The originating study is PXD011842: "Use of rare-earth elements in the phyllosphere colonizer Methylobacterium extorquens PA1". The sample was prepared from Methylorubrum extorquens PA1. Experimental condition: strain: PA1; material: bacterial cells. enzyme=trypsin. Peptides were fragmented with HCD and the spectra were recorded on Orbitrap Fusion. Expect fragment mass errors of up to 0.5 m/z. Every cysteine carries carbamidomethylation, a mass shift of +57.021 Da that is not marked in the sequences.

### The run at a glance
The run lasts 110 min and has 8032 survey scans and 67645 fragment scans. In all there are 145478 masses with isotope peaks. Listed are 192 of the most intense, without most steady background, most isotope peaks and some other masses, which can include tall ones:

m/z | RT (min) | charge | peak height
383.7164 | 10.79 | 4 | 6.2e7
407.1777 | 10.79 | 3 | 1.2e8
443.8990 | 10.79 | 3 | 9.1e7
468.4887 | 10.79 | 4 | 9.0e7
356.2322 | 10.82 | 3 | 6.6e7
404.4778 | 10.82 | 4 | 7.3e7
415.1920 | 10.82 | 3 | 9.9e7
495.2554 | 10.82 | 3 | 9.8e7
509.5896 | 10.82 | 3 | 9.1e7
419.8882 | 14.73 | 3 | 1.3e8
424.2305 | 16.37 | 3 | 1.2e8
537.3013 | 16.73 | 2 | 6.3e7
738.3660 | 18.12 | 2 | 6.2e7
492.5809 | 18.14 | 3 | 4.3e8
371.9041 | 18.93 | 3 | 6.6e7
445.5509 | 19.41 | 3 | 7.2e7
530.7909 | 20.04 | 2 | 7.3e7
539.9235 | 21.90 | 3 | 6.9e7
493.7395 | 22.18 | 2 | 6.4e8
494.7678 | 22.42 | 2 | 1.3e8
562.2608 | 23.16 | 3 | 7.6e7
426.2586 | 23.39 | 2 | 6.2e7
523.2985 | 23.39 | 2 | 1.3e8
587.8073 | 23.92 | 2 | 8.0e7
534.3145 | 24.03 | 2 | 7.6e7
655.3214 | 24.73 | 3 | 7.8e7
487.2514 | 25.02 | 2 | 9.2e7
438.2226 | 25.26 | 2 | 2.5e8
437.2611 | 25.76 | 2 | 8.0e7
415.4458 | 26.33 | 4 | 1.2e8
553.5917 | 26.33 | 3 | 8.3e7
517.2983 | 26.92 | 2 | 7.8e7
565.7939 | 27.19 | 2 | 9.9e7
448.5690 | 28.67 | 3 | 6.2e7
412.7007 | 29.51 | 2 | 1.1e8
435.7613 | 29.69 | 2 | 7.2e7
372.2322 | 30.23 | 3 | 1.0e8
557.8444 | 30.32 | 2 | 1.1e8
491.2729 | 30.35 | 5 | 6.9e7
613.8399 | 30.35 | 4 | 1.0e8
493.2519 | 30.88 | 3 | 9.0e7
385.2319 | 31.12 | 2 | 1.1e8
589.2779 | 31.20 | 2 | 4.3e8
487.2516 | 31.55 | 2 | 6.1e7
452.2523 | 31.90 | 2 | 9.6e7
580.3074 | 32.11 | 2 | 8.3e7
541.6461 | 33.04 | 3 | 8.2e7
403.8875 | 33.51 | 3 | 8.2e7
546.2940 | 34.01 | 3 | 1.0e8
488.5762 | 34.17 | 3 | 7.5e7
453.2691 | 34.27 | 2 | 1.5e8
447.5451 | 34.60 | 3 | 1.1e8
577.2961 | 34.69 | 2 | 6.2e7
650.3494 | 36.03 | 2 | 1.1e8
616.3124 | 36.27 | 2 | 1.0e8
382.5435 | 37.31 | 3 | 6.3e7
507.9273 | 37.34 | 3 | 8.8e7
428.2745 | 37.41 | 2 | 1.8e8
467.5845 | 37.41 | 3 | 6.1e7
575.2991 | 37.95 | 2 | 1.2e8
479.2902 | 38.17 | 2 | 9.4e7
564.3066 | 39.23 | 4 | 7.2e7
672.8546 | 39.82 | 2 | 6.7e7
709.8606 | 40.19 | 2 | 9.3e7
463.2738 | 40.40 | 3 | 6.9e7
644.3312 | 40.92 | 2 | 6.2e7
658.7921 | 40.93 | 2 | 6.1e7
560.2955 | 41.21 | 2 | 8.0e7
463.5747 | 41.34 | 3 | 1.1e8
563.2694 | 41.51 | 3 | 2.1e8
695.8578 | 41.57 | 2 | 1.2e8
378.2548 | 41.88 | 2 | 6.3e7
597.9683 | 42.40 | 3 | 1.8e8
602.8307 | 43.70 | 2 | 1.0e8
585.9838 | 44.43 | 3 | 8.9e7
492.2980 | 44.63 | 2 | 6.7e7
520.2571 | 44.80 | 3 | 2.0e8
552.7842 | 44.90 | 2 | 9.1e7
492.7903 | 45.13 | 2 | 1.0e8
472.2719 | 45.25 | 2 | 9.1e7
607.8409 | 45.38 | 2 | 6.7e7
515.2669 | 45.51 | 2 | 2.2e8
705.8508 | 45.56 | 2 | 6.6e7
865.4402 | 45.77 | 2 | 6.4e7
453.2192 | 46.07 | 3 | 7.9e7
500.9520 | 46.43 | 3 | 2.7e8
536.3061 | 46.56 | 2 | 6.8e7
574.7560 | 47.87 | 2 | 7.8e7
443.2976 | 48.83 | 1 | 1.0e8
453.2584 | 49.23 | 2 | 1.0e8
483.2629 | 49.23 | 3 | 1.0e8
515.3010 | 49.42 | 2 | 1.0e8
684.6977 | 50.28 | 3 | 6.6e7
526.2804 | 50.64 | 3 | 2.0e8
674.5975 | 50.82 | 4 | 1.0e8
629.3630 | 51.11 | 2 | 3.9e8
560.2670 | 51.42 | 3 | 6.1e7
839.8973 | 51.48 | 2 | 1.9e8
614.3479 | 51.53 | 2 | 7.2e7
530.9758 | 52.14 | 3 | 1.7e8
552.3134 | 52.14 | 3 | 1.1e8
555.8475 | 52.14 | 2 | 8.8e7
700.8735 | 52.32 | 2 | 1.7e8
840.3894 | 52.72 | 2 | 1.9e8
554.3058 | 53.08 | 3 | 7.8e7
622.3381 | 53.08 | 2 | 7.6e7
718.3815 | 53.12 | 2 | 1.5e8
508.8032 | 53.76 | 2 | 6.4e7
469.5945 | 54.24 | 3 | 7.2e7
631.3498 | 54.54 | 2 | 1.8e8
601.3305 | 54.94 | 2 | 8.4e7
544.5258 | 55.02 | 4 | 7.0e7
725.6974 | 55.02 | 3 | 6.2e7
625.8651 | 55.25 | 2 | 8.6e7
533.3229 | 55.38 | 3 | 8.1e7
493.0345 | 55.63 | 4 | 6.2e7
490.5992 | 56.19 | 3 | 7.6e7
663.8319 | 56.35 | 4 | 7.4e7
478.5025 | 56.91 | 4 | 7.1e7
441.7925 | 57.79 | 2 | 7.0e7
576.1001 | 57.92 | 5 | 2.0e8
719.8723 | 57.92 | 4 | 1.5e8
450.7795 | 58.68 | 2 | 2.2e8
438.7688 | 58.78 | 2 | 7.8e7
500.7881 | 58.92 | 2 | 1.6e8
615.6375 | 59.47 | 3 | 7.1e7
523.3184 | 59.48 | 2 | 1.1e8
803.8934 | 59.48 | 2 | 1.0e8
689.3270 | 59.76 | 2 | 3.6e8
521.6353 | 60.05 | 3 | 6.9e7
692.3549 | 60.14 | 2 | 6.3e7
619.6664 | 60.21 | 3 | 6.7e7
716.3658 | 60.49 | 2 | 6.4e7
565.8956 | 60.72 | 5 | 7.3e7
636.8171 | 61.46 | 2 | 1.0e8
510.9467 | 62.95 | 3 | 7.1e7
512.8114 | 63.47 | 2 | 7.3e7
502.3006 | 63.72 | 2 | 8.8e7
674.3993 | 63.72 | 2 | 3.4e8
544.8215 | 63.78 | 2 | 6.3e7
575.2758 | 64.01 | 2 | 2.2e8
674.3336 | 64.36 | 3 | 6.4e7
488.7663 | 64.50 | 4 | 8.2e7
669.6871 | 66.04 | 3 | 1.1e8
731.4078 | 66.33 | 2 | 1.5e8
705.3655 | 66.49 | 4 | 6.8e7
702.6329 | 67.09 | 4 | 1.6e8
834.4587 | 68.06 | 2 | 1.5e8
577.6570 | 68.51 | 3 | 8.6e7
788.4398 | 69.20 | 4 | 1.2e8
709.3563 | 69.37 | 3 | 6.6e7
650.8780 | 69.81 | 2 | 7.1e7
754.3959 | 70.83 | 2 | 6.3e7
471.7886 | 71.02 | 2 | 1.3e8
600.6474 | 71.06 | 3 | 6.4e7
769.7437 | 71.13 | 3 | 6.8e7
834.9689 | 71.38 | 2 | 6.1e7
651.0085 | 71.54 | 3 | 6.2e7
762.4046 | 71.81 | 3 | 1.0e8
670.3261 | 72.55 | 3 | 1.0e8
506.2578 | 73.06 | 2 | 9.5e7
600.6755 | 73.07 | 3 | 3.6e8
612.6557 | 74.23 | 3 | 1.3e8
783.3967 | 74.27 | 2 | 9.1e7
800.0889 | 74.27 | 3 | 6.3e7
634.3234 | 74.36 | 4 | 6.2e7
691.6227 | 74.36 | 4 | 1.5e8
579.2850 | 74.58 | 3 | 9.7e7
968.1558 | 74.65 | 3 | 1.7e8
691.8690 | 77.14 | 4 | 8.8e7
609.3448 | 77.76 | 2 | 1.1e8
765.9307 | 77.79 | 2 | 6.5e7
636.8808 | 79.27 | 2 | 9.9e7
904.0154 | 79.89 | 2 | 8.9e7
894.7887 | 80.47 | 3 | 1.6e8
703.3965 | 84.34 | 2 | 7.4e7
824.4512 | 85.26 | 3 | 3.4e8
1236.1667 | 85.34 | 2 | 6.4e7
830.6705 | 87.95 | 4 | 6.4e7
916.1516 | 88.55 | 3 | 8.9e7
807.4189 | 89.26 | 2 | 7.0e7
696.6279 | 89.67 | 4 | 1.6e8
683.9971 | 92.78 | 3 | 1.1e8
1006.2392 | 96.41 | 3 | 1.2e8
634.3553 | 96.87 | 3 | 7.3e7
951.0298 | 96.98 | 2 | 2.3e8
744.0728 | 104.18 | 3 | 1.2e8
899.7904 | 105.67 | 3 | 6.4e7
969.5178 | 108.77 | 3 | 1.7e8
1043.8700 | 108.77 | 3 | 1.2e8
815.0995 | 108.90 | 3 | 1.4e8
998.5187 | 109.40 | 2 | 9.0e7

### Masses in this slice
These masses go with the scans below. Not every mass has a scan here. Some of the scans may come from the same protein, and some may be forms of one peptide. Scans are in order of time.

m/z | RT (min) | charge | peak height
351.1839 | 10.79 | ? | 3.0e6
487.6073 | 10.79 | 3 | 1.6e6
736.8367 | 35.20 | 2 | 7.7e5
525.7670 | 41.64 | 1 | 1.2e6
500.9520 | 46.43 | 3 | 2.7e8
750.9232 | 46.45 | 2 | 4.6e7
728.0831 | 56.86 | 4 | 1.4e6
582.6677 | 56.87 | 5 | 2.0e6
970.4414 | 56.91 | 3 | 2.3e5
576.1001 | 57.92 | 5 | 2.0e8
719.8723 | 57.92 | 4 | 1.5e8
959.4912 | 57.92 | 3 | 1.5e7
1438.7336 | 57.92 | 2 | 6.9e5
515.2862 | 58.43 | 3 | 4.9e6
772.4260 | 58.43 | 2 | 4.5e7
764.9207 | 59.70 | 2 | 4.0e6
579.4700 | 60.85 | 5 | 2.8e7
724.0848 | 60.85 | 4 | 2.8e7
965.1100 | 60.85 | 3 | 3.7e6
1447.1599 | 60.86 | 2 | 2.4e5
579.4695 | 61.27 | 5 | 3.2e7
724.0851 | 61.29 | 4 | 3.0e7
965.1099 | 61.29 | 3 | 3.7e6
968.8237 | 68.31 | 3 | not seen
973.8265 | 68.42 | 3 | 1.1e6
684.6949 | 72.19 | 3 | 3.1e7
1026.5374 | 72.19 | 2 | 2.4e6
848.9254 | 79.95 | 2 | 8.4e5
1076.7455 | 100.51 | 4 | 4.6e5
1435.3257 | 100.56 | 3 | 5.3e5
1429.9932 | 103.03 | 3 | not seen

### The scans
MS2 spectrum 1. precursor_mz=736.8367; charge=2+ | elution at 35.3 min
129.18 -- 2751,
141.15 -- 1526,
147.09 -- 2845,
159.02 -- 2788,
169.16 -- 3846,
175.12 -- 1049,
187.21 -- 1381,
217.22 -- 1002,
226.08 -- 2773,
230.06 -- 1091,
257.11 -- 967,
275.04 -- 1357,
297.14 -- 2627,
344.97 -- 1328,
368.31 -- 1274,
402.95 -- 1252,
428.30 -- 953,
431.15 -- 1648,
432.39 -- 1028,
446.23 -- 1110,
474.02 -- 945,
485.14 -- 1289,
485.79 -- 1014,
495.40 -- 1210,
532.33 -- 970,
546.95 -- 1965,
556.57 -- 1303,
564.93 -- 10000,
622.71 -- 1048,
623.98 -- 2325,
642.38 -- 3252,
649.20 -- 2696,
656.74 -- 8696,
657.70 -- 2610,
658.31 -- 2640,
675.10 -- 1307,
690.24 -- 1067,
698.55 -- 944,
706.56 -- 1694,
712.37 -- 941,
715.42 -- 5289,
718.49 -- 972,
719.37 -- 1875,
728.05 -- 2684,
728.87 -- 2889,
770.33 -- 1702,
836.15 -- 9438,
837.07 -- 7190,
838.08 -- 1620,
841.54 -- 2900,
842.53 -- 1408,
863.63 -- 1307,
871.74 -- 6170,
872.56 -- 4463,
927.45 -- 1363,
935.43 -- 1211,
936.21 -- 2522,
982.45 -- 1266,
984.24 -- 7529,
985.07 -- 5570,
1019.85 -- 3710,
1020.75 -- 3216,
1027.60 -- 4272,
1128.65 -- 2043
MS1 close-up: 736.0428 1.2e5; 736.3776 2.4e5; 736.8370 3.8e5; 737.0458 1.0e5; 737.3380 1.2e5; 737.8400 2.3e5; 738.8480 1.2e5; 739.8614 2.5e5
Identified fragments: 147.09 [y1], 495.40 [y4], 642.38 [y5], 770.33 [y6], 841.54 [y7], 485.79 [y8^2], 1027.60 [y9], 1128.65 [y10], 564.93 [y10^2], 159.02 [b1], 230.06 [b2], 446.23 [b4], 129.18 [y1-H2O], 257.11 [y2-H2O], 485.14 [b5-H2O], 728.05 [parent-H2O^2], 842.53 [y7 isotope]
Top hit: [Carbamyl]-DADTGEAKFGYQK
Confidence: very likely, 85%
From: Methanol dehydrogenase, alpha subunit (mxaF, A0A1P8QPB7, Methylorubrum extorquens)

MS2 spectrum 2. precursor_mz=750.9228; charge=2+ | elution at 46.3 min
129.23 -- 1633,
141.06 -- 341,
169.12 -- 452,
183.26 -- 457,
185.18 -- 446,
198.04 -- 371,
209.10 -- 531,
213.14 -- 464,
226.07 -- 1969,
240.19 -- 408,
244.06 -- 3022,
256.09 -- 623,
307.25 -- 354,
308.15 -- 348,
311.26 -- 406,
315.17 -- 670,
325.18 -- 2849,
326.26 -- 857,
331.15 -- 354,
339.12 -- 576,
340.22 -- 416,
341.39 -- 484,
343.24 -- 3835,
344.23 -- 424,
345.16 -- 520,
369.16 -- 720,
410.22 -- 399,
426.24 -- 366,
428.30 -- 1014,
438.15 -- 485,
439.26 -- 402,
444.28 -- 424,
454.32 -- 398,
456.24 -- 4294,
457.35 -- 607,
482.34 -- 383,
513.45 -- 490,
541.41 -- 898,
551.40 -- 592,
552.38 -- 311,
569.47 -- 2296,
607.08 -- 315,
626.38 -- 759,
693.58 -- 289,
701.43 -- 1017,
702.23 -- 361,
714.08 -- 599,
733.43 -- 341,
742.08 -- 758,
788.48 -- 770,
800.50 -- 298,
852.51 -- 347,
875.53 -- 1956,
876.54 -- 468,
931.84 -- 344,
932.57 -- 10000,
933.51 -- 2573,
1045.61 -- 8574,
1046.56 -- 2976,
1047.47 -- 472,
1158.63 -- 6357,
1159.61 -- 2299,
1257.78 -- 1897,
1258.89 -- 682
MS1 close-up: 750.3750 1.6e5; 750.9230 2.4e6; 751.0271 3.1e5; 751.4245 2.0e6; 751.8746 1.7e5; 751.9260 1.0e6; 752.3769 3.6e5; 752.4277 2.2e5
Identified fragments: 331.15 [y3], 444.28 [y4], 701.43 [y7], 788.48 [y8], 875.53 [y9], 932.57 [y10], 1045.61 [y11], 1158.63 [y12], 1257.78 [y13], 693.58 [y14^2], 244.06 [b2], 343.24 [b3], 456.24 [b4], 569.47 [b5], 800.50 [b8], 426.24 [y4-H2O], 226.07 [b2-H2O], 325.18 [b3-H2O], 551.40 [b5-H2O], 315.17 [a3], 428.30 [a4], 541.41 [a5], 742.08 [parent-H2O^2], 457.35 [b4 isotope], 876.54 [y9 isotope], 933.51 [y10 isotope], 1046.56 [y11 isotope], 1159.61 [y12 isotope], 1258.89 [y13 isotope]
Top hit: DKVIIGSSGAELGVR
Confidence: near certain, 99%
From: Methanol dehydrogenase, alpha subunit (mxaF, A0A1P8QPB7, Methylorubrum extorquens)

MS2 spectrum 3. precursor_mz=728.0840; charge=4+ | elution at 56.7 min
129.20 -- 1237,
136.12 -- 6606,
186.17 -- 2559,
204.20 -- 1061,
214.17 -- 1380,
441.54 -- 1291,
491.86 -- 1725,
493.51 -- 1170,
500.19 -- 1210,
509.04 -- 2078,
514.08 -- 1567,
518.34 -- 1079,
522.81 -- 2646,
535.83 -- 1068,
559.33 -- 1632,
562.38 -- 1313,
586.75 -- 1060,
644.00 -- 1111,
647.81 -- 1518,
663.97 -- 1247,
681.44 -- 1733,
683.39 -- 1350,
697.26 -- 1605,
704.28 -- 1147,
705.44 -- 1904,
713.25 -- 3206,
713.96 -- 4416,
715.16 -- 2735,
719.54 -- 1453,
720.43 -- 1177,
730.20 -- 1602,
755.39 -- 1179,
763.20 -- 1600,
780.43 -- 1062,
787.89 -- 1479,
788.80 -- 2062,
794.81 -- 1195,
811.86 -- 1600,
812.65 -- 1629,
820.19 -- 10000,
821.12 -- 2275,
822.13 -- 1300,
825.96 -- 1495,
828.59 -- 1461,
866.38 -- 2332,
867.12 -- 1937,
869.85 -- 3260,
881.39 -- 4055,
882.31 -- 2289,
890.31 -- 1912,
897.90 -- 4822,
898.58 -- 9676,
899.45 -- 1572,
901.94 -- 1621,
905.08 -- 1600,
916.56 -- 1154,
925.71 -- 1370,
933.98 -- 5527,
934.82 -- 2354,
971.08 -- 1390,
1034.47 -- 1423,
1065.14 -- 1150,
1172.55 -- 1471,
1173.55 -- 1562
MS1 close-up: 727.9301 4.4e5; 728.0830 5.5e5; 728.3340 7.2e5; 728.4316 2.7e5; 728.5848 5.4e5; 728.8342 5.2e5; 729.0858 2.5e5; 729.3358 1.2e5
Identified fragments: 204.20 [y2], 562.38 [y5], 1034.47 [y9], 647.81 [y11^2], 713.25 [y12^2], 763.20 [y13^2], 820.19 [y14^2], 869.85 [y15^2], 897.90 [y16^2], 881.39 [b7], 522.81 [b8^2], 1172.55 [b10], 586.75 [b10^2], 129.20 [y1-H2O], 186.17 [y2-H2O], 136.12 [immonium Y], 882.31 [b7 isotope]
Top hit: TPHDEWDYAGVNVMM[Oxidation]LSEQKDKDGK
Confidence: very likely, 85%
Also possible: TPHDEWDYAGVNVM[Oxidation]MLSEQKDKDGK - long shot, 10%
From: Methanol dehydrogenase, alpha subunit (mxaF, A0A1P8QPB7, Methylorubrum extorquens)

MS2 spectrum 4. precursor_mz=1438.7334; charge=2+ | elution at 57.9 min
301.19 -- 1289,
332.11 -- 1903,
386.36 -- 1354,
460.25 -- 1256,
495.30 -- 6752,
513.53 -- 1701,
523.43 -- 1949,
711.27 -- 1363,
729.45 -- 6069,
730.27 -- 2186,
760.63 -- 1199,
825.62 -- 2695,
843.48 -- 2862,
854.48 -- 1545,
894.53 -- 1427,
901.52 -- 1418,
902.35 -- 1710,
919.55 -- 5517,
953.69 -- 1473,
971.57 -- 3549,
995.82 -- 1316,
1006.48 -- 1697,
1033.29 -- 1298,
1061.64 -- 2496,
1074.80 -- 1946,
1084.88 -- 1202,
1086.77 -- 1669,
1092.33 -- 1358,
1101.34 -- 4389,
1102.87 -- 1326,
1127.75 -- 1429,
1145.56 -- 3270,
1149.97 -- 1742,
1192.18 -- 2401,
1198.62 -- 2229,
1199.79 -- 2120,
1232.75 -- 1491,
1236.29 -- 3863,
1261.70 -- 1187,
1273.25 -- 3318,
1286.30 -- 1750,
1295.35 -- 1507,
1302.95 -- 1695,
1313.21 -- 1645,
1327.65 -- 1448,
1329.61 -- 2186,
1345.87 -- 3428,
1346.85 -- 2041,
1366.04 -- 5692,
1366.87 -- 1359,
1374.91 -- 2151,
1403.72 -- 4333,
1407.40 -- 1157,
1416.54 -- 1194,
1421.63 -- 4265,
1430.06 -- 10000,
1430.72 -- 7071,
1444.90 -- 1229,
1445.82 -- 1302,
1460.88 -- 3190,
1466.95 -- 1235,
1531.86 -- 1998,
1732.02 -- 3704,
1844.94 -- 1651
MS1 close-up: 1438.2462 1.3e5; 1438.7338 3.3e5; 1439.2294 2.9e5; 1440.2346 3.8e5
Identified fragments: 332.11 [y3], 495.30 [y4], 729.45 [y6], 843.48 [y7], 971.57 [y8], 1084.88 [y9], 1198.62 [y10], 1345.87 [y11], 1460.88 [y12], 1732.02 [y15], 1844.94 [y16], 1101.34 [y19^2], 1286.30 [y23^2], 919.55 [b9], 1145.56 [b11], 1329.61 [b13], 1531.86 [b15], 1074.80 [b20^2], 1273.25 [b23^2], 1366.04 [b25^2], 1327.65 [y11-H2O], 1092.33 [y19-H2O^2], 901.52 [b9-H2O], 902.35 [b9-NH3], 1127.75 [b11-H2O], 953.69 [y8-H2O or b18^2], 1430.06 [parent-H2O^2], 1430.72 [parent-NH3^2], 730.27 [y6 isotope], 1199.79 [y10 isotope], 1346.85 [y11 isotope]
Top hit: AYATGPDKDLLLASDFNIKNPHYGQK
Confidence: near certain, 99%
From: Methanol dehydrogenase, alpha subunit (mxaF, A0A1P8QPB7, Methylorubrum extorquens)

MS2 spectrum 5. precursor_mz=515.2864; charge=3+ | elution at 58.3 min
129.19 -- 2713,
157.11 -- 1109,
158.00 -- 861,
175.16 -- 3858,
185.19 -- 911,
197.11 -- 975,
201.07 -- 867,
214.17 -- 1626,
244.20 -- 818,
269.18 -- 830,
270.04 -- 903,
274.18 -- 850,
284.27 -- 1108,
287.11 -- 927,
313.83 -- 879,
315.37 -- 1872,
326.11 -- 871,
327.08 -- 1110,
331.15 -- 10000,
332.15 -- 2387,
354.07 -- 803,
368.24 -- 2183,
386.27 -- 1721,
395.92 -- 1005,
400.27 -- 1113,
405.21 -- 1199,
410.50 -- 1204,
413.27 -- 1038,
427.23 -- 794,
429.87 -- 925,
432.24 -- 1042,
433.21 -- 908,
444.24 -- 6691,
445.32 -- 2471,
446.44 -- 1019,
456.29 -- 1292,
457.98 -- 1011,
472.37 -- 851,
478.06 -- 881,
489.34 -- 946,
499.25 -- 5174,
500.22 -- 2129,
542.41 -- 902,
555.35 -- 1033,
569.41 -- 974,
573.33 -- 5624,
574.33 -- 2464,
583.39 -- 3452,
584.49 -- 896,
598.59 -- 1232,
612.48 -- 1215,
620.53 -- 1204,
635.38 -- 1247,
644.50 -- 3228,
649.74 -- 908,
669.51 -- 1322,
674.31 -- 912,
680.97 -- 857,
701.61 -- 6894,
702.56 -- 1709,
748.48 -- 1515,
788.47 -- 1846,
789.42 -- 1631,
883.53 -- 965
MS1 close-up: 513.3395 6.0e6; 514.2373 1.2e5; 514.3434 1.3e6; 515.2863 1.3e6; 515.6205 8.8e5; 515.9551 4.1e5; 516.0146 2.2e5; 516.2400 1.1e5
Compared with scan 2, the neutral mass is about 43.01 Da heavier. The peaks in common include scan 2's y3, y4, y7 and y8. Moved by the same mass: that scan's b2 to 287.11, b3 to 386.27, b4 to 499.25, b5 to 612.48.
Identified fragments: 175.16 [y1], 274.18 [y2], 331.15 [y3], 444.24 [y4], 573.33 [y5], 644.50 [y6], 701.61 [y7], 788.47 [y8], 287.11 [b2], 386.27 [b3], 499.25 [b4], 612.48 [b5], 669.51 [b6], 427.23 [y4-NH3], 555.35 [y5-H2O], 269.18 [b2-H2O], 368.24 [b3-H2O], 445.32 [y4 isotope], 500.22 [b4 isotope], 574.33 [y5 isotope], 702.56 [y7 isotope]
Top hit: [Carbamyl]-DKVIIGSSGAELGVR
Confidence: likely, 80%
Also possible: DK[Carbamyl]VIIGSSGAELGVR - long shot, 5%
From: Methanol dehydrogenase, alpha subunit (mxaF, A0A1P8QPB7, Methylorubrum extorquens)

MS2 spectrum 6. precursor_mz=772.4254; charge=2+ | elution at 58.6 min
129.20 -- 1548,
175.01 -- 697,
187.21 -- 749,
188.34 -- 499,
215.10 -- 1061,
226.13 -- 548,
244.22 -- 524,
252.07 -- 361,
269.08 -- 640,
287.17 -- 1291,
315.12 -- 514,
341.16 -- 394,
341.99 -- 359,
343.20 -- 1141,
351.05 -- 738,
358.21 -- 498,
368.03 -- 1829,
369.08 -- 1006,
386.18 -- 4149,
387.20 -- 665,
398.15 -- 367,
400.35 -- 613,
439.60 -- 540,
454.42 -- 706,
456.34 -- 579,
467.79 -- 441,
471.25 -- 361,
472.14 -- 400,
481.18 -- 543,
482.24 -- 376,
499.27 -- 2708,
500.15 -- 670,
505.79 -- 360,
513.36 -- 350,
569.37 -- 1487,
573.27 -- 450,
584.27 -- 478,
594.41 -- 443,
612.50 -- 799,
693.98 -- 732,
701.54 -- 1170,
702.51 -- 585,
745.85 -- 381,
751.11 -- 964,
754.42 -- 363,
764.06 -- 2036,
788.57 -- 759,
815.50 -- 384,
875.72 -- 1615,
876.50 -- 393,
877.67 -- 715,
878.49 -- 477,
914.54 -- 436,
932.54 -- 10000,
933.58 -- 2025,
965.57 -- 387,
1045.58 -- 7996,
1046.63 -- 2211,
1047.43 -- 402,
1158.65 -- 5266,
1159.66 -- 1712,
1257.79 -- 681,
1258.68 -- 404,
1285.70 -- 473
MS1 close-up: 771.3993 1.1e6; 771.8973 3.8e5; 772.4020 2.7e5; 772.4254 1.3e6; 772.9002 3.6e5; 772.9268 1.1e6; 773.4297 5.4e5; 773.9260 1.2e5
Against scan 2, the neutral mass is about 43.01 Da heavier. Recurring here: that scan's y7, y8, y9, y10, y11, y12 and y13. Shifted by that mass: that scan's b2 to 287.17, b3 to 386.18, b4 to 499.27, b5 to 612.50.
Identified fragments: 175.01 [y1], 573.27 [y5], 701.54 [y7], 788.57 [y8], 875.72 [y9], 932.54 [y10], 1045.58 [y11], 1158.65 [y12], 1257.79 [y13], 287.17 [b2], 386.18 [b3], 499.27 [b4], 612.50 [b5], 914.54 [y10-H2O], 269.08 [b2-H2O], 368.03 [b3-H2O], 481.18 [b4-H2O], 594.41 [b5-H2O], 358.21 [a3], 471.25 [a4], 584.27 [a5], 815.50 [a8], 387.20 [b3 isotope], 500.15 [b4 isotope], 702.51 [y7 isotope], 933.58 [y10 isotope], 1046.63 [y11 isotope], 1159.66 [y12 isotope], 1258.68 [y13 isotope]
Top hit: [Carbamyl]-DKVIIGSSGAELGVR
Confidence: toss-up, 60%
Also possible: DK[Carbamyl]VIIGSSGAELGVR - long shot, 25%
From: Methanol dehydrogenase, alpha subunit (mxaF, A0A1P8QPB7, Methylorubrum extorquens)

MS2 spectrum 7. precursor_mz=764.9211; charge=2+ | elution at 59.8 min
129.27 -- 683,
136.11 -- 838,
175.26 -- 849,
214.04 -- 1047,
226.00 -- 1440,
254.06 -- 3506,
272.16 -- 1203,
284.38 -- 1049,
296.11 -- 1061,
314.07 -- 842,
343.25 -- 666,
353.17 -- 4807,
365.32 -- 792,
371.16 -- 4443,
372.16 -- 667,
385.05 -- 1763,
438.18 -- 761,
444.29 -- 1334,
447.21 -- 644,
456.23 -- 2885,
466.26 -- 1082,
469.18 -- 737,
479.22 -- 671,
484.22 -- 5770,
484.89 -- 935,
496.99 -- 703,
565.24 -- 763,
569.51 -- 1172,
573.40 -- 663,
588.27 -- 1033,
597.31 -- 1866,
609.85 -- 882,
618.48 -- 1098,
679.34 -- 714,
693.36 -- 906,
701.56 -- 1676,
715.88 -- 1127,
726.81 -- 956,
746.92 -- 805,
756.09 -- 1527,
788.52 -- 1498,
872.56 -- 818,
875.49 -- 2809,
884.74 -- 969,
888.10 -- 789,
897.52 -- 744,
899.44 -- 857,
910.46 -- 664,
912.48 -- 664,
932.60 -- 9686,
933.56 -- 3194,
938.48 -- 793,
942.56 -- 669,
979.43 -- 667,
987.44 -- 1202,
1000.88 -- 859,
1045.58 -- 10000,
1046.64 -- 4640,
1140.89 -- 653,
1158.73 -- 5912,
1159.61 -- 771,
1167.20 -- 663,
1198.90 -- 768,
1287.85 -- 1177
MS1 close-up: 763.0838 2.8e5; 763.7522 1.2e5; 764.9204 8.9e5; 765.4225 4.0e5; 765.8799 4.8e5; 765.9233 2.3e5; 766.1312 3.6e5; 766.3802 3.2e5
Compared with scan 2, the neutral mass is about 28.00 Da heavier. Recurring here: that scan's y4, y7, y8, y9, y10, y11, y12 and y14^2. Moved by the same mass: scan 2's b2 to 272.16, b3 to 371.16, b4 to 484.22, b5 to 597.31.
Identified fragments: 175.26 [y1], 444.29 [y4], 573.40 [y5], 701.56 [y7], 788.52 [y8], 875.49 [y9], 438.18 [y9^2], 932.60 [y10], 1045.58 [y11], 1158.73 [y12], 693.36 [y14^2], 272.16 [b2], 371.16 [b3], 484.22 [b4], 597.31 [b5], 1198.90 [b12], 254.06 [b2-H2O], 353.17 [b3-H2O], 466.26 [b4-H2O], 938.48 [b10-H2O], 343.25 [a3], 456.23 [a4], 569.51 [a5], 756.09 [parent-H2O^2], 372.16 [b3 isotope], 933.56 [y10 isotope], 1046.64 [y11 isotope], 1159.61 [y12 isotope]
Top hit: [Formyl]-DKVIIGSSGAELGVR
Confidence: very likely, 85%
From: Methanol dehydrogenase, alpha subunit (mxaF, A0A1P8QPB7, Methylorubrum extorquens)

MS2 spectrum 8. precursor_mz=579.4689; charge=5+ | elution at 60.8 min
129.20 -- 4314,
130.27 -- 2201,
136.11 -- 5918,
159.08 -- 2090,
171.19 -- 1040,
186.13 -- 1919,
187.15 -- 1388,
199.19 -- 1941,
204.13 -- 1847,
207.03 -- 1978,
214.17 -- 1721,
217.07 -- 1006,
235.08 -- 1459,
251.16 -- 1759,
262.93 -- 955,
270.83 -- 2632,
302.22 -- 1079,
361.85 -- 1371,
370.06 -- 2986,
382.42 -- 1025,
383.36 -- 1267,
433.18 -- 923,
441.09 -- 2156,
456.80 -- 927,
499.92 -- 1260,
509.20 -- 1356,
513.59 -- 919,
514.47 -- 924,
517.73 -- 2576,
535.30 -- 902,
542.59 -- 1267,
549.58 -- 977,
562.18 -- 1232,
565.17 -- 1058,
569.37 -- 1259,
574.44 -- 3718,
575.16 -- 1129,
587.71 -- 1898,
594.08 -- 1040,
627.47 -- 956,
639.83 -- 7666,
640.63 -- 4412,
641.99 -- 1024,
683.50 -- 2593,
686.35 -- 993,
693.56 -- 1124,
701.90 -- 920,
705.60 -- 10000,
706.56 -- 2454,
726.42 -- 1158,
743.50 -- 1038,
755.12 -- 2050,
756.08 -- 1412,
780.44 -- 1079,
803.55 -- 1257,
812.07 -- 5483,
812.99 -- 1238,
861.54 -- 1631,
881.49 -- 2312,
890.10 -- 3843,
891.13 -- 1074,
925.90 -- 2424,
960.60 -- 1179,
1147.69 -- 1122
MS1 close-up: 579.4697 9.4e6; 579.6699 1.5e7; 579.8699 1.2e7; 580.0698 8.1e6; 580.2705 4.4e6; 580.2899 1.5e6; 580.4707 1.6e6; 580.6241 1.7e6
Against scan 3, this peptide measures about 16.00 Da lighter. Recurring here: scan 3's b7 and y2. Moved by the same mass, divided by the ion's charge: scan 3's y11^2 to 639.83, y12^2 to 705.60, y13^2 to 755.12, y14^2 to 812.07, y15^2 to 861.54.
Identified fragments: 204.13 [y2], 1147.69 [y10], 574.44 [y10^2], 639.83 [y11^2], 705.60 [y12^2], 755.12 [y13^2], 812.07 [y14^2], 861.54 [y15^2], 890.10 [y16^2], 199.19 [b2], 881.49 [b7], 693.56 [b12^2], 129.20 [y1-H2O], 186.13 [y2-H2O], 302.22 [y3-NH3], 433.18 [b4-H2O], 171.19 [a2], 562.18 [y5 or b5-H2O], 136.11 [immonium Y], 159.08 [immonium W]
Top hit: TPHDEWDYAGVNVMMLSEQKDKDGK
Confidence: near certain, 99%
From: Methanol dehydrogenase, alpha subunit (mxaF, A0A1P8QPB7, Methylorubrum extorquens)

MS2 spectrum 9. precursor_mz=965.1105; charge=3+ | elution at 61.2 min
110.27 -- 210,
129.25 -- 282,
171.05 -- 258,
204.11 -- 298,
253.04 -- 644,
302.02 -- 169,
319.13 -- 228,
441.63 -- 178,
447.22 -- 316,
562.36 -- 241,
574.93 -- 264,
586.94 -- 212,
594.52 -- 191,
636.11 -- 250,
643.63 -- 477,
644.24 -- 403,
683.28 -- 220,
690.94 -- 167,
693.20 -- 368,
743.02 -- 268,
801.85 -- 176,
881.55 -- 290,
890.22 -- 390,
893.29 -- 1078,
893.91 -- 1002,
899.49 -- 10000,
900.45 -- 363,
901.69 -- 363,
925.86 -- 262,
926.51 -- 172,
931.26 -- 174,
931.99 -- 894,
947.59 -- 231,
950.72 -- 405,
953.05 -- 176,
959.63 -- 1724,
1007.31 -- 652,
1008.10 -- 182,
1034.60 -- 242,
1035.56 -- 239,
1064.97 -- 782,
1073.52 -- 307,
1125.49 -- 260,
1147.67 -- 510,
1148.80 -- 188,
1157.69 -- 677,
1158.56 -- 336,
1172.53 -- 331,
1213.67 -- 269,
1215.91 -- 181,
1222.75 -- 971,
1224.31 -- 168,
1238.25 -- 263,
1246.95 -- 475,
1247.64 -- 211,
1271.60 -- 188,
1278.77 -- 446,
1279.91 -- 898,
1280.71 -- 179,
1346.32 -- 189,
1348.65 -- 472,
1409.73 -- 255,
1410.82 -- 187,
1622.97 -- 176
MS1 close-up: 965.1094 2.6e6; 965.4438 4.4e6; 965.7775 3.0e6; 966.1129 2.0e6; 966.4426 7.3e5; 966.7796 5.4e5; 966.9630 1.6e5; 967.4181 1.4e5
Same neutral mass as scan 8, in a different charge state and at about the same time. The peaks in common include scan 8's b12^2, y2, y10 and y16^2.
Identified fragments: 204.11 [y2], 319.13 [y3], 447.22 [y4], 947.59 [y8], 1034.60 [y9], 1147.67 [y10], 1278.77 [y11], 1409.73 [y12], 1622.97 [y14], 890.22 [y16^2], 1007.31 [y18^2], 1279.91 [y22^2], 899.49 [y23^3], 1172.53 [b10], 586.94 [b10^2], 1271.60 [b11], 693.20 [b12^2], 743.02 [b13^2], 129.25 [y1-H2O], 893.29 [y23-H2O^3], 171.05 [a2], 110.27 [immonium H], 1148.80 [y10 isotope], 1410.82 [y12 isotope]
Top hit: TPHDEWDYAGVNVMMLSEQKDKDGK
Confidence: near certain, 99%
From: Methanol dehydrogenase, alpha subunit (mxaF, A0A1P8QPB7, Methylorubrum extorquens)

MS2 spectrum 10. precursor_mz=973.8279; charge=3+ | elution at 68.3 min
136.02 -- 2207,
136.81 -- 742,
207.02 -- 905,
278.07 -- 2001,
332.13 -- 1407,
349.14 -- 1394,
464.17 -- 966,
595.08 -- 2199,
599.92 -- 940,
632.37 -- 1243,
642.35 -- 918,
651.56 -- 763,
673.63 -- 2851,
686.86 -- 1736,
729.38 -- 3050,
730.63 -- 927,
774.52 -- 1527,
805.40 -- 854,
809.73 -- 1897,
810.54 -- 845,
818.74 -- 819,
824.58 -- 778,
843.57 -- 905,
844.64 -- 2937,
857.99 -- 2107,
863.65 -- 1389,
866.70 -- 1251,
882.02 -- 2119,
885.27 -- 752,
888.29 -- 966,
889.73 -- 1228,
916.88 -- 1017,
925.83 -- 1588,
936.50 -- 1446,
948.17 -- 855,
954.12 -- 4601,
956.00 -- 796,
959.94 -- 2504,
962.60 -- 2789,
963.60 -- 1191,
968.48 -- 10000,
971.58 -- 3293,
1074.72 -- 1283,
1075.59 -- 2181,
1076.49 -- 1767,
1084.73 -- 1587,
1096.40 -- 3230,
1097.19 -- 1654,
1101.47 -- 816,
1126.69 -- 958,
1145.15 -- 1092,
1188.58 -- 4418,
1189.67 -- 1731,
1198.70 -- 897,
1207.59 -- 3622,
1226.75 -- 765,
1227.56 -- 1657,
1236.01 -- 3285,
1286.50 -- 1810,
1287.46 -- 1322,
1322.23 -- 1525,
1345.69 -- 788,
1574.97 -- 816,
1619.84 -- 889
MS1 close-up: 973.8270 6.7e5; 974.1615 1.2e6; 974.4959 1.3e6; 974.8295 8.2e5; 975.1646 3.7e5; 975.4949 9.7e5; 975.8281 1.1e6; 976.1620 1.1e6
Compared with scan 4, the neutral mass is about 43.01 Da heavier. The peaks in common include scan 4's y6, y7, y8, y9, y10, y11, y19^2 and y23^2. Moved by the same mass, divided by the ion's charge: scan 4's b9 to 962.60, b11 to 1188.58, b20^2 to 1096.40.
Identified fragments: 632.37 [y5], 729.38 [y6], 843.57 [y7], 971.58 [y8], 1084.73 [y9], 1198.70 [y10], 599.92 [y10^2], 1345.69 [y11], 673.63 [y11^2], 774.52 [y13^2], 866.70 [y15^2], 1101.47 [y19^2], 1207.59 [y21^2], 805.40 [y21^3], 1236.01 [y22^2], 824.58 [y22^3], 1286.50 [y23^2], 278.07 [b2], 349.14 [b3], 962.60 [b9], 1075.59 [b10], 1188.58 [b11], 595.08 [b11^2], 651.56 [b12^2], 686.86 [b13^2], 730.63 [b14^2], 1096.40 [b20^2], 863.65 [b23^3], 1226.75 [y22-H2O^2], 332.13 [y3 or b3-NH3], 136.02 [immonium Y], 963.60 [b9 isotope], 1076.49 [b10 isotope], 1189.67 [b11 isotope]
Top hit: [Carbamyl]-AYATGPDKDLLLASDFNIKNPHYGQK
Confidence: likely, 70%
From: Methanol dehydrogenase, alpha subunit (mxaF, A0A1P8QPB7, Methylorubrum extorquens), if the peptide is right

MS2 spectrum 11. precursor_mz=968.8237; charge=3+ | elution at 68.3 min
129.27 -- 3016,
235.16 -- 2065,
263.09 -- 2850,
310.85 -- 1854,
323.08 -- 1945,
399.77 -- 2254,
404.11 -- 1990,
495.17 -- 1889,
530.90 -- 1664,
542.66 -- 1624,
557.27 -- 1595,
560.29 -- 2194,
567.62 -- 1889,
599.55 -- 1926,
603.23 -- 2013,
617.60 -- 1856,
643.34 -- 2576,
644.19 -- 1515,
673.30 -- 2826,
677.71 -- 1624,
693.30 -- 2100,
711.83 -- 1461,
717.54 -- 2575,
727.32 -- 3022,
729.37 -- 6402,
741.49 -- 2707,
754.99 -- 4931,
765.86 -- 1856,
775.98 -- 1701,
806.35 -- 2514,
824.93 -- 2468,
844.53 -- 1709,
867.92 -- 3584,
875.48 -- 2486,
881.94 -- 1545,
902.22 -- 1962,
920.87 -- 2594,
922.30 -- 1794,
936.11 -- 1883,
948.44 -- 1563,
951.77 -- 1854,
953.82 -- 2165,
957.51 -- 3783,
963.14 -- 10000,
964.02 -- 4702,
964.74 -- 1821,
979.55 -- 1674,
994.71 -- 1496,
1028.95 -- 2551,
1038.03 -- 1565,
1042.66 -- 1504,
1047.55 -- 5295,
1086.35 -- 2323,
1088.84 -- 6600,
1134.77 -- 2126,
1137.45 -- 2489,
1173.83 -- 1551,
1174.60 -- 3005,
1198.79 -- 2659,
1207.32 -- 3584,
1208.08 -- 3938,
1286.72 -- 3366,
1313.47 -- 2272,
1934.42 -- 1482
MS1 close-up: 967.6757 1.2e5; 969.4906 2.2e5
Against scan 4, this peptide measures about 28.00 Da heavier. Recurring here: scan 4's y4, y6 and y10. Moved by the same mass, divided by the ion's charge: that scan's b11 to 1173.83, b20^2 to 1088.84.
Identified fragments: 495.17 [y4], 729.37 [y6], 1198.79 [y10], 673.30 [y11^2], 979.55 [y17^2], 1207.32 [y21^2], 936.11 [y25^3], 263.09 [b2], 530.90 [b10^2], 1173.83 [b11], 1286.72 [b12], 1088.84 [b20^2], 1137.45 [b21^2], 129.27 [y1-H2O], 902.22 [b17-H2O^2], 235.16 [a2], 963.14 [parent-H2O^3]
Top hit: [Formyl]-AYATGPDKDLLLASDFNIKNPHYGQK
Confidence: toss-up, 60%
From: Methanol dehydrogenase, alpha subunit (mxaF, A0A1P8QPB7, Methylorubrum extorquens), if the peptide is right

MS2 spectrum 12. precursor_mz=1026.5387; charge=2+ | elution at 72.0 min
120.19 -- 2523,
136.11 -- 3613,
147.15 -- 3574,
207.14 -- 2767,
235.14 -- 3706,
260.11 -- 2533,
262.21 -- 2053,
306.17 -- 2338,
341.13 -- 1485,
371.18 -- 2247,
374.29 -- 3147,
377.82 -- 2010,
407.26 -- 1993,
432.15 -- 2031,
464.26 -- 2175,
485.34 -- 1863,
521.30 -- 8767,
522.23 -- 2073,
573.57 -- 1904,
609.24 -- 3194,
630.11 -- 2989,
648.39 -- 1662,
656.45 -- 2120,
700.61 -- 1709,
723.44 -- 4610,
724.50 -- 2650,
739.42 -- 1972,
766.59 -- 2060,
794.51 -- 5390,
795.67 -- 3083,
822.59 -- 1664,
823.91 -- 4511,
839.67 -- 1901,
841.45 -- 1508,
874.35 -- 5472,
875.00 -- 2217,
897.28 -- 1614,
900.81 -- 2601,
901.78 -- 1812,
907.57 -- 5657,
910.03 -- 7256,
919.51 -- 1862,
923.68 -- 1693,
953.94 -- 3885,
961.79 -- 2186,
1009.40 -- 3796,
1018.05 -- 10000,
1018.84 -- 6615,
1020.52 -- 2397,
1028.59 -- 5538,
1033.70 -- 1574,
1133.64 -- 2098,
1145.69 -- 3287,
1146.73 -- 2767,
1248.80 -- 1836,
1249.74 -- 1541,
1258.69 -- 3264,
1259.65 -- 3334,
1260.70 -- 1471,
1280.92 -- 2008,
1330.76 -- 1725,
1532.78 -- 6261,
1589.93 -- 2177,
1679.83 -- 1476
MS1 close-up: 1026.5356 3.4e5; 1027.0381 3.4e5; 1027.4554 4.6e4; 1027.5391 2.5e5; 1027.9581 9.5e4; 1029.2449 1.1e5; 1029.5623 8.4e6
Compared with scan 4, the neutral mass is about 824.39 Da lighter. Recurring here: scan 4's b9 and b11. Moved by the same mass: scan 4's y8 to 147.15 (y1 here), y9 to 260.11 (y2 here), y10 to 374.29 (y3 here), y11 to 521.30 (y4 here), y15 to 907.57 (y8 here).
Identified fragments: 147.15 [y1], 260.11 [y2], 374.29 [y3], 521.30 [y4], 723.44 [y6], 794.51 [y7], 907.57 [y8], 1020.52 [y9], 1133.64 [y10], 1248.80 [y11], 823.91 [y15^2], 874.35 [y16^2], 235.14 [b2], 306.17 [b3], 407.26 [b4], 464.26 [b5], 919.51 [b9], 1145.69 [b11], 573.57 [b11^2], 1258.69 [b12], 630.11 [b12^2], 766.59 [b15^2], 897.28 [b17^2], 207.14 [a2], 648.39 [a7], 120.19 [immonium F], 136.11 [immonium Y], 522.23 [y4 isotope], 724.50 [y6 isotope], 795.67 [y7 isotope], 1146.73 [b11 isotope], 1249.74 [y11 isotope]
Top hit: AYATGPDKDLLLASDFNIK
Confidence: near certain, 99%
From: Methanol dehydrogenase, alpha subunit (mxaF, A0A1P8QPB7, Methylorubrum extorquens)

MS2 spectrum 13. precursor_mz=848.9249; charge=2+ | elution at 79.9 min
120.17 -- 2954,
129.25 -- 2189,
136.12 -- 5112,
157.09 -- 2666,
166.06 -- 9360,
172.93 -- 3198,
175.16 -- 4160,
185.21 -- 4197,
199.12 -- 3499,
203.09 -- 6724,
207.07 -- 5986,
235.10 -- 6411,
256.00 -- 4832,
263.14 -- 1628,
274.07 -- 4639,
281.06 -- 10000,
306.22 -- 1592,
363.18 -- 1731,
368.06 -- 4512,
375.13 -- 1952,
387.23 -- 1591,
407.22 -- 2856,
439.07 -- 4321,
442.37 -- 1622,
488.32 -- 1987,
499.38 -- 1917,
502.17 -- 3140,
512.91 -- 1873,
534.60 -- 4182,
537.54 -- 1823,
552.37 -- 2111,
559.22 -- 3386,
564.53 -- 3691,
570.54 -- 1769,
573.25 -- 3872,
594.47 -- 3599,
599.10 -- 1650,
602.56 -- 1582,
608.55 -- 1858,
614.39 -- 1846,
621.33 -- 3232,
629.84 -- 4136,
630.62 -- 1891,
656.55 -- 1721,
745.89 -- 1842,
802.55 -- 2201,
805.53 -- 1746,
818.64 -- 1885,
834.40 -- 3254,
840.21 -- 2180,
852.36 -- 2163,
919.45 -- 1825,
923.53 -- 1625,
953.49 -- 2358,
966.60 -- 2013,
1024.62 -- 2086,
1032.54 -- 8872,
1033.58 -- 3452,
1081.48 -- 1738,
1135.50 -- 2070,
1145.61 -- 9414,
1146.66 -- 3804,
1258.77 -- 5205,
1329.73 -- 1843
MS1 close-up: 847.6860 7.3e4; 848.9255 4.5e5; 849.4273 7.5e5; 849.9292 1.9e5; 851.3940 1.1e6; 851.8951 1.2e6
Against scan 12, the neutral mass is about 355.23 Da lighter. The peaks in common include scan 12's b2, b3, b4, b9, b11, b11^2, b12 and b12^2. Moved by the same mass: that scan's y4 to 166.06 (y1 here), y6 to 368.06 (y3 here), y7 to 439.07 (y4 here), y8 to 552.37 (y5 here).
Identified fragments: 166.06 [y1], 281.06 [y2], 368.06 [y3], 439.07 [y4], 552.37 [y5], 235.10 [b2], 306.22 [b3], 407.22 [b4], 919.45 [b9], 1032.54 [b10], 1145.61 [b11], 573.25 [b11^2], 1258.77 [b12], 629.84 [b12^2], 1329.73 [b13], 263.14 [y2-H2O], 207.07 [a2], 840.21 [parent-H2O^2], 120.17 [immonium F], 136.12 [immonium Y], 1033.58 [b10 isotope], 1146.66 [b11 isotope]
Top hit: AYATGPDKDLLLASDF
Confidence: near certain, 99%
From: Methanol dehydrogenase, alpha subunit (mxaF, A0A1P8QPB7, Methylorubrum extorquens)

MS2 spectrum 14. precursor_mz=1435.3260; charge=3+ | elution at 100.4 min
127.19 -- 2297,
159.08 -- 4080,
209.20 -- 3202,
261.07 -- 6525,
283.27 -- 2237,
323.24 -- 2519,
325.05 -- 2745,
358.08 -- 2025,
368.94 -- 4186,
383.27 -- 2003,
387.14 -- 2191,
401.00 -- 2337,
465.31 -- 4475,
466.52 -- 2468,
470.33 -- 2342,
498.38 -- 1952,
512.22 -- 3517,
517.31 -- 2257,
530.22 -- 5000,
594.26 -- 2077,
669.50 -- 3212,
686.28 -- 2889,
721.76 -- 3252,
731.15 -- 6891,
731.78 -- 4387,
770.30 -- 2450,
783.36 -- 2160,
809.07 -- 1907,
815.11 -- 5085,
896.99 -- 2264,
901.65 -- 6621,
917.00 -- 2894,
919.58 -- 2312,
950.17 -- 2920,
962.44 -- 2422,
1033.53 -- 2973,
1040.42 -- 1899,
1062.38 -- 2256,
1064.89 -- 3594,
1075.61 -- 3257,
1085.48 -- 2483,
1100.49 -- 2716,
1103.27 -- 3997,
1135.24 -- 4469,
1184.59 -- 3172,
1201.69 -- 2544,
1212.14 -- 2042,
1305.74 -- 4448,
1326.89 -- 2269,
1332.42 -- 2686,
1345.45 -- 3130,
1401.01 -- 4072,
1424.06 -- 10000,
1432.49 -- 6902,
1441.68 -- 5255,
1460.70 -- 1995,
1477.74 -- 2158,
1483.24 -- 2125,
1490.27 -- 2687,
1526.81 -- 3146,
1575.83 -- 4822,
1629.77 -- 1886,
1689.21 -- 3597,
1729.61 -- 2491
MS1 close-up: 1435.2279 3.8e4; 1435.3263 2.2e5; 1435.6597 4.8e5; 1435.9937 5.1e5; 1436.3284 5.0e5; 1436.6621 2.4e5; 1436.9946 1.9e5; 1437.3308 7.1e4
Identified fragments: 261.07 [y2], 530.22 [y5], 1460.70 [y12], 731.15 [y12^2], 815.11 [y14^2], 1432.49 [y26^2], 1441.68 [b13], 962.44 [b18^2], 1100.49 [b20^2], 358.08 [y3-H2O or a5], 686.28 [y6 or b7], 159.08 [immonium W]
Top hit: IGGGTNWGWYAYDPGTNLIYFGTGNPAPWNETM[Oxidation]RPGDNK
Confidence: toss-up, 60%
From: Methanol dehydrogenase, alpha subunit (mxaF, A0A1P8QPB7, Methylorubrum extorquens), if the peptide is right

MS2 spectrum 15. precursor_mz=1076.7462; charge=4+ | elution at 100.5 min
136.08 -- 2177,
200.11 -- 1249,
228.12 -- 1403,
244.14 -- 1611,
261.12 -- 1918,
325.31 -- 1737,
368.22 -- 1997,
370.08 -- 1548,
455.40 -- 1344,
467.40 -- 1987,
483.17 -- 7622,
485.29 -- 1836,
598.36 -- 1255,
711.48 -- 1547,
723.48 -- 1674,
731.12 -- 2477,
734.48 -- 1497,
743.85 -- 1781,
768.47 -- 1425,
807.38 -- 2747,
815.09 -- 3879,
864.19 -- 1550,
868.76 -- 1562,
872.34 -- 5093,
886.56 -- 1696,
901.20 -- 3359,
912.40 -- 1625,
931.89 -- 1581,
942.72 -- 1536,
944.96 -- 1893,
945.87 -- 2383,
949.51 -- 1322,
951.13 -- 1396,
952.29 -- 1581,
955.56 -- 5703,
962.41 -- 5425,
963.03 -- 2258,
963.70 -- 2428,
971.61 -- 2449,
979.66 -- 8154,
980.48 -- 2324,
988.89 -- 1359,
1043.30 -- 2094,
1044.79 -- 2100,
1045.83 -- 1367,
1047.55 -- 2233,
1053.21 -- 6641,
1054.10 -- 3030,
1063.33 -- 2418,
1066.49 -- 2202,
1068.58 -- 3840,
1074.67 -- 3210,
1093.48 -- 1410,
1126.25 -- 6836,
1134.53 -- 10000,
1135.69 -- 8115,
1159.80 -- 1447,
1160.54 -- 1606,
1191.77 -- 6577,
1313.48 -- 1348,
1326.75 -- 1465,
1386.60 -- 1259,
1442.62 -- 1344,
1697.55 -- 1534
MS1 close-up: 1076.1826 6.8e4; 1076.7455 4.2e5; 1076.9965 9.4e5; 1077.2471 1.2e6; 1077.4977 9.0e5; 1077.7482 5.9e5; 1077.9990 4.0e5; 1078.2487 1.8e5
Identified fragments: 261.12 [y2], 1063.33 [y9], 731.12 [y12^2], 815.09 [y14^2], 872.34 [y15^2], 951.13 [y17^2], 979.66 [y18^2], 1053.21 [y19^2], 1134.53 [y20^2], 955.56 [y26^3], 228.12 [b3], 1326.75 [b12], 962.41 [b18^2], 244.14 [y2-NH3], 1160.54 [y10-NH3], 1442.62 [y12-H2O], 368.22 [b5-H2O], 483.17 [b6-NH3], 912.40 [b9-NH3], 200.11 [a3], 136.08 [immonium Y]
Top hit: IGGGTNWGWYAYDPGTNLIYFGTGNPAPWNETM[Oxidation]RPGDNK
Confidence: very likely, 90%
From: Methanol dehydrogenase, alpha subunit (mxaF, A0A1P8QPB7, Methylorubrum extorquens)

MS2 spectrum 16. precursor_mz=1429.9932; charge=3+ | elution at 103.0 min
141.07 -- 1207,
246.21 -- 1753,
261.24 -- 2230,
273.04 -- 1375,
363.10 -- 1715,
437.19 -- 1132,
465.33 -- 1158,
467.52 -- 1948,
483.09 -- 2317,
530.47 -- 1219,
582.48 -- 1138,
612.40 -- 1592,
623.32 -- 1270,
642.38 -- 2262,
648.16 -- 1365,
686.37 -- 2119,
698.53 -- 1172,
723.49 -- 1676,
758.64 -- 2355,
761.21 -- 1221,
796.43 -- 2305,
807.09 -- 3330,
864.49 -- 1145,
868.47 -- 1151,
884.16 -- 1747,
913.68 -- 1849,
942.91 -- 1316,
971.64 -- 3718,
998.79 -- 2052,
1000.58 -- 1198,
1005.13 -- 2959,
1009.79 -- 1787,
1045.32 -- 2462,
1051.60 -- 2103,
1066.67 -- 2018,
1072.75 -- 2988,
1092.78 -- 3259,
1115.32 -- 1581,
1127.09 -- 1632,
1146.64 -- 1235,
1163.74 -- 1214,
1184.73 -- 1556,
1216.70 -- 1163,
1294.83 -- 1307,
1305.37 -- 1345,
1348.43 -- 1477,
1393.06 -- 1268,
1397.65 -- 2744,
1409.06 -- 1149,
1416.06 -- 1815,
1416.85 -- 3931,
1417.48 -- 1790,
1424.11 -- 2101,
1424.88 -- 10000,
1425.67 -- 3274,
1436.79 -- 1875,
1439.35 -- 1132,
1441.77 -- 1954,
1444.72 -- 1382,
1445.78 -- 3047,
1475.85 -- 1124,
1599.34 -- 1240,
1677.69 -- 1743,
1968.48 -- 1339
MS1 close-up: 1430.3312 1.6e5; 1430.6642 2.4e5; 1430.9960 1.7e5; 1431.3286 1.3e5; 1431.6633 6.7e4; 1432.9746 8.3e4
Compared with scan 15, the neutral mass is about 16.00 Da lighter. Shared peaks include scan 15's y2. Moved by the same mass, divided by the ion's charge: scan 15's y14^2 to 807.09, y17^2 to 942.91, y18^2 to 971.64, y19^2 to 1045.32.
Identified fragments: 261.24 [y2], 530.47 [y5], 1444.72 [y12], 758.64 [y13^2], 807.09 [y14^2], 942.91 [y17^2], 971.64 [y18^2], 1045.32 [y19^2], 465.33 [b9^2], 1092.78 [b10], 1163.74 [b11], 582.48 [b11^2], 1441.77 [b13], 1146.64 [b11-NH3], 686.37 [y6 or b7]
Top hit: IGGGTNWGWYAYDPGTNLIYFGTGNPAPWNETMRPGDNK
Confidence: very likely, 90%
From: Methanol dehydrogenase, alpha subunit (mxaF, A0A1P8QPB7, Methylorubrum extorquens)

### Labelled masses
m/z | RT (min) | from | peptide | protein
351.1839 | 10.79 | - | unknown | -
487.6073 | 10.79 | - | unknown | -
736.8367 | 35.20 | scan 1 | [Carbamyl]-DADTGEAKFGYQK | mxaF
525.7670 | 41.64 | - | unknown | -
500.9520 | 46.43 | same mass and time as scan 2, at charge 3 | DKVIIGSSGAELGVR | mxaF
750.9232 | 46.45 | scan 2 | DKVIIGSSGAELGVR | mxaF
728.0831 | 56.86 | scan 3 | TPHDEWDYAGVNVMM[Oxidation]LSEQKDKDGK (site uncertain) | mxaF
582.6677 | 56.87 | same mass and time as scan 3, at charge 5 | TPHDEWDYAGVNVMM[Oxidation]LSEQKDKDGK (site uncertain) | mxaF
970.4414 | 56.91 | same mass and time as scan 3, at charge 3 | TPHDEWDYAGVNVMM[Oxidation]LSEQKDKDGK (site uncertain) | mxaF
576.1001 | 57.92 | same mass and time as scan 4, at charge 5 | AYATGPDKDLLLASDFNIKNPHYGQK | mxaF
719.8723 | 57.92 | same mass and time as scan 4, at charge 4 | AYATGPDKDLLLASDFNIKNPHYGQK | mxaF
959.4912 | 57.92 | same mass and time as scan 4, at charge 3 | AYATGPDKDLLLASDFNIKNPHYGQK | mxaF
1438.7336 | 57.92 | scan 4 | AYATGPDKDLLLASDFNIKNPHYGQK | mxaF
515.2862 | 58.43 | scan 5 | [Carbamyl]-DKVIIGSSGAELGVR (site uncertain) | mxaF
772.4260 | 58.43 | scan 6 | [Carbamyl]-DKVIIGSSGAELGVR (site uncertain) | mxaF
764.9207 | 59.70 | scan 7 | [Formyl]-DKVIIGSSGAELGVR | mxaF
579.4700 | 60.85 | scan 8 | TPHDEWDYAGVNVMMLSEQKDKDGK | mxaF
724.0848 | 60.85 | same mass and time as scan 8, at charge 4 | TPHDEWDYAGVNVMMLSEQKDKDGK | mxaF
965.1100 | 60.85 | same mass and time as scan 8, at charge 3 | TPHDEWDYAGVNVMMLSEQKDKDGK | mxaF
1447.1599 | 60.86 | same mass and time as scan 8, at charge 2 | TPHDEWDYAGVNVMMLSEQKDKDGK | mxaF
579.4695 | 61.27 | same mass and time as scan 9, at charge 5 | TPHDEWDYAGVNVMMLSEQKDKDGK | mxaF
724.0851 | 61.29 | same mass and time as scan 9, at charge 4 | TPHDEWDYAGVNVMMLSEQKDKDGK | mxaF
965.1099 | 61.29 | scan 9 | TPHDEWDYAGVNVMMLSEQKDKDGK | mxaF
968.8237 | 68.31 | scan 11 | [Formyl]-AYATGPDKDLLLASDFNIKNPHYGQK (uncertain) | mxaF, if the peptide is right
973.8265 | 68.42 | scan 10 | [Carbamyl]-AYATGPDKDLLLASDFNIKNPHYGQK (uncertain) | mxaF, if the peptide is right
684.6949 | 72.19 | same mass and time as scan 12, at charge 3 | AYATGPDKDLLLASDFNIK | mxaF
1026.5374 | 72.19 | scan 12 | AYATGPDKDLLLASDFNIK | mxaF
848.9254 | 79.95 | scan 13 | AYATGPDKDLLLASDF | mxaF
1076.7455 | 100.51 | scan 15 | IGGGTNWGWYAYDPGTNLIYFGTGNPAPWNETM[Oxidation]RPGDNK | mxaF
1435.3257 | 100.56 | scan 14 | IGGGTNWGWYAYDPGTNLIYFGTGNPAPWNETM[Oxidation]RPGDNK (uncertain) | mxaF, if the peptide is right
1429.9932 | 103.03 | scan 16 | IGGGTNWGWYAYDPGTNLIYFGTGNPAPWNETMRPGDNK | mxaF

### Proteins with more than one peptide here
- Scans 1, 2, 3, 4, 5, 6, 7, 8, 9, 12, 13, 15 and 16: 7 peptides of Methanol dehydrogenase, alpha subunit (mxaF, A0A1P8QPB7, Methylorubrum extorquens). These scans cover residues 194-208, 225-250, 264-302 and 311-348 of its 626 residues. Scans 10, 11 and 14 may belong here too.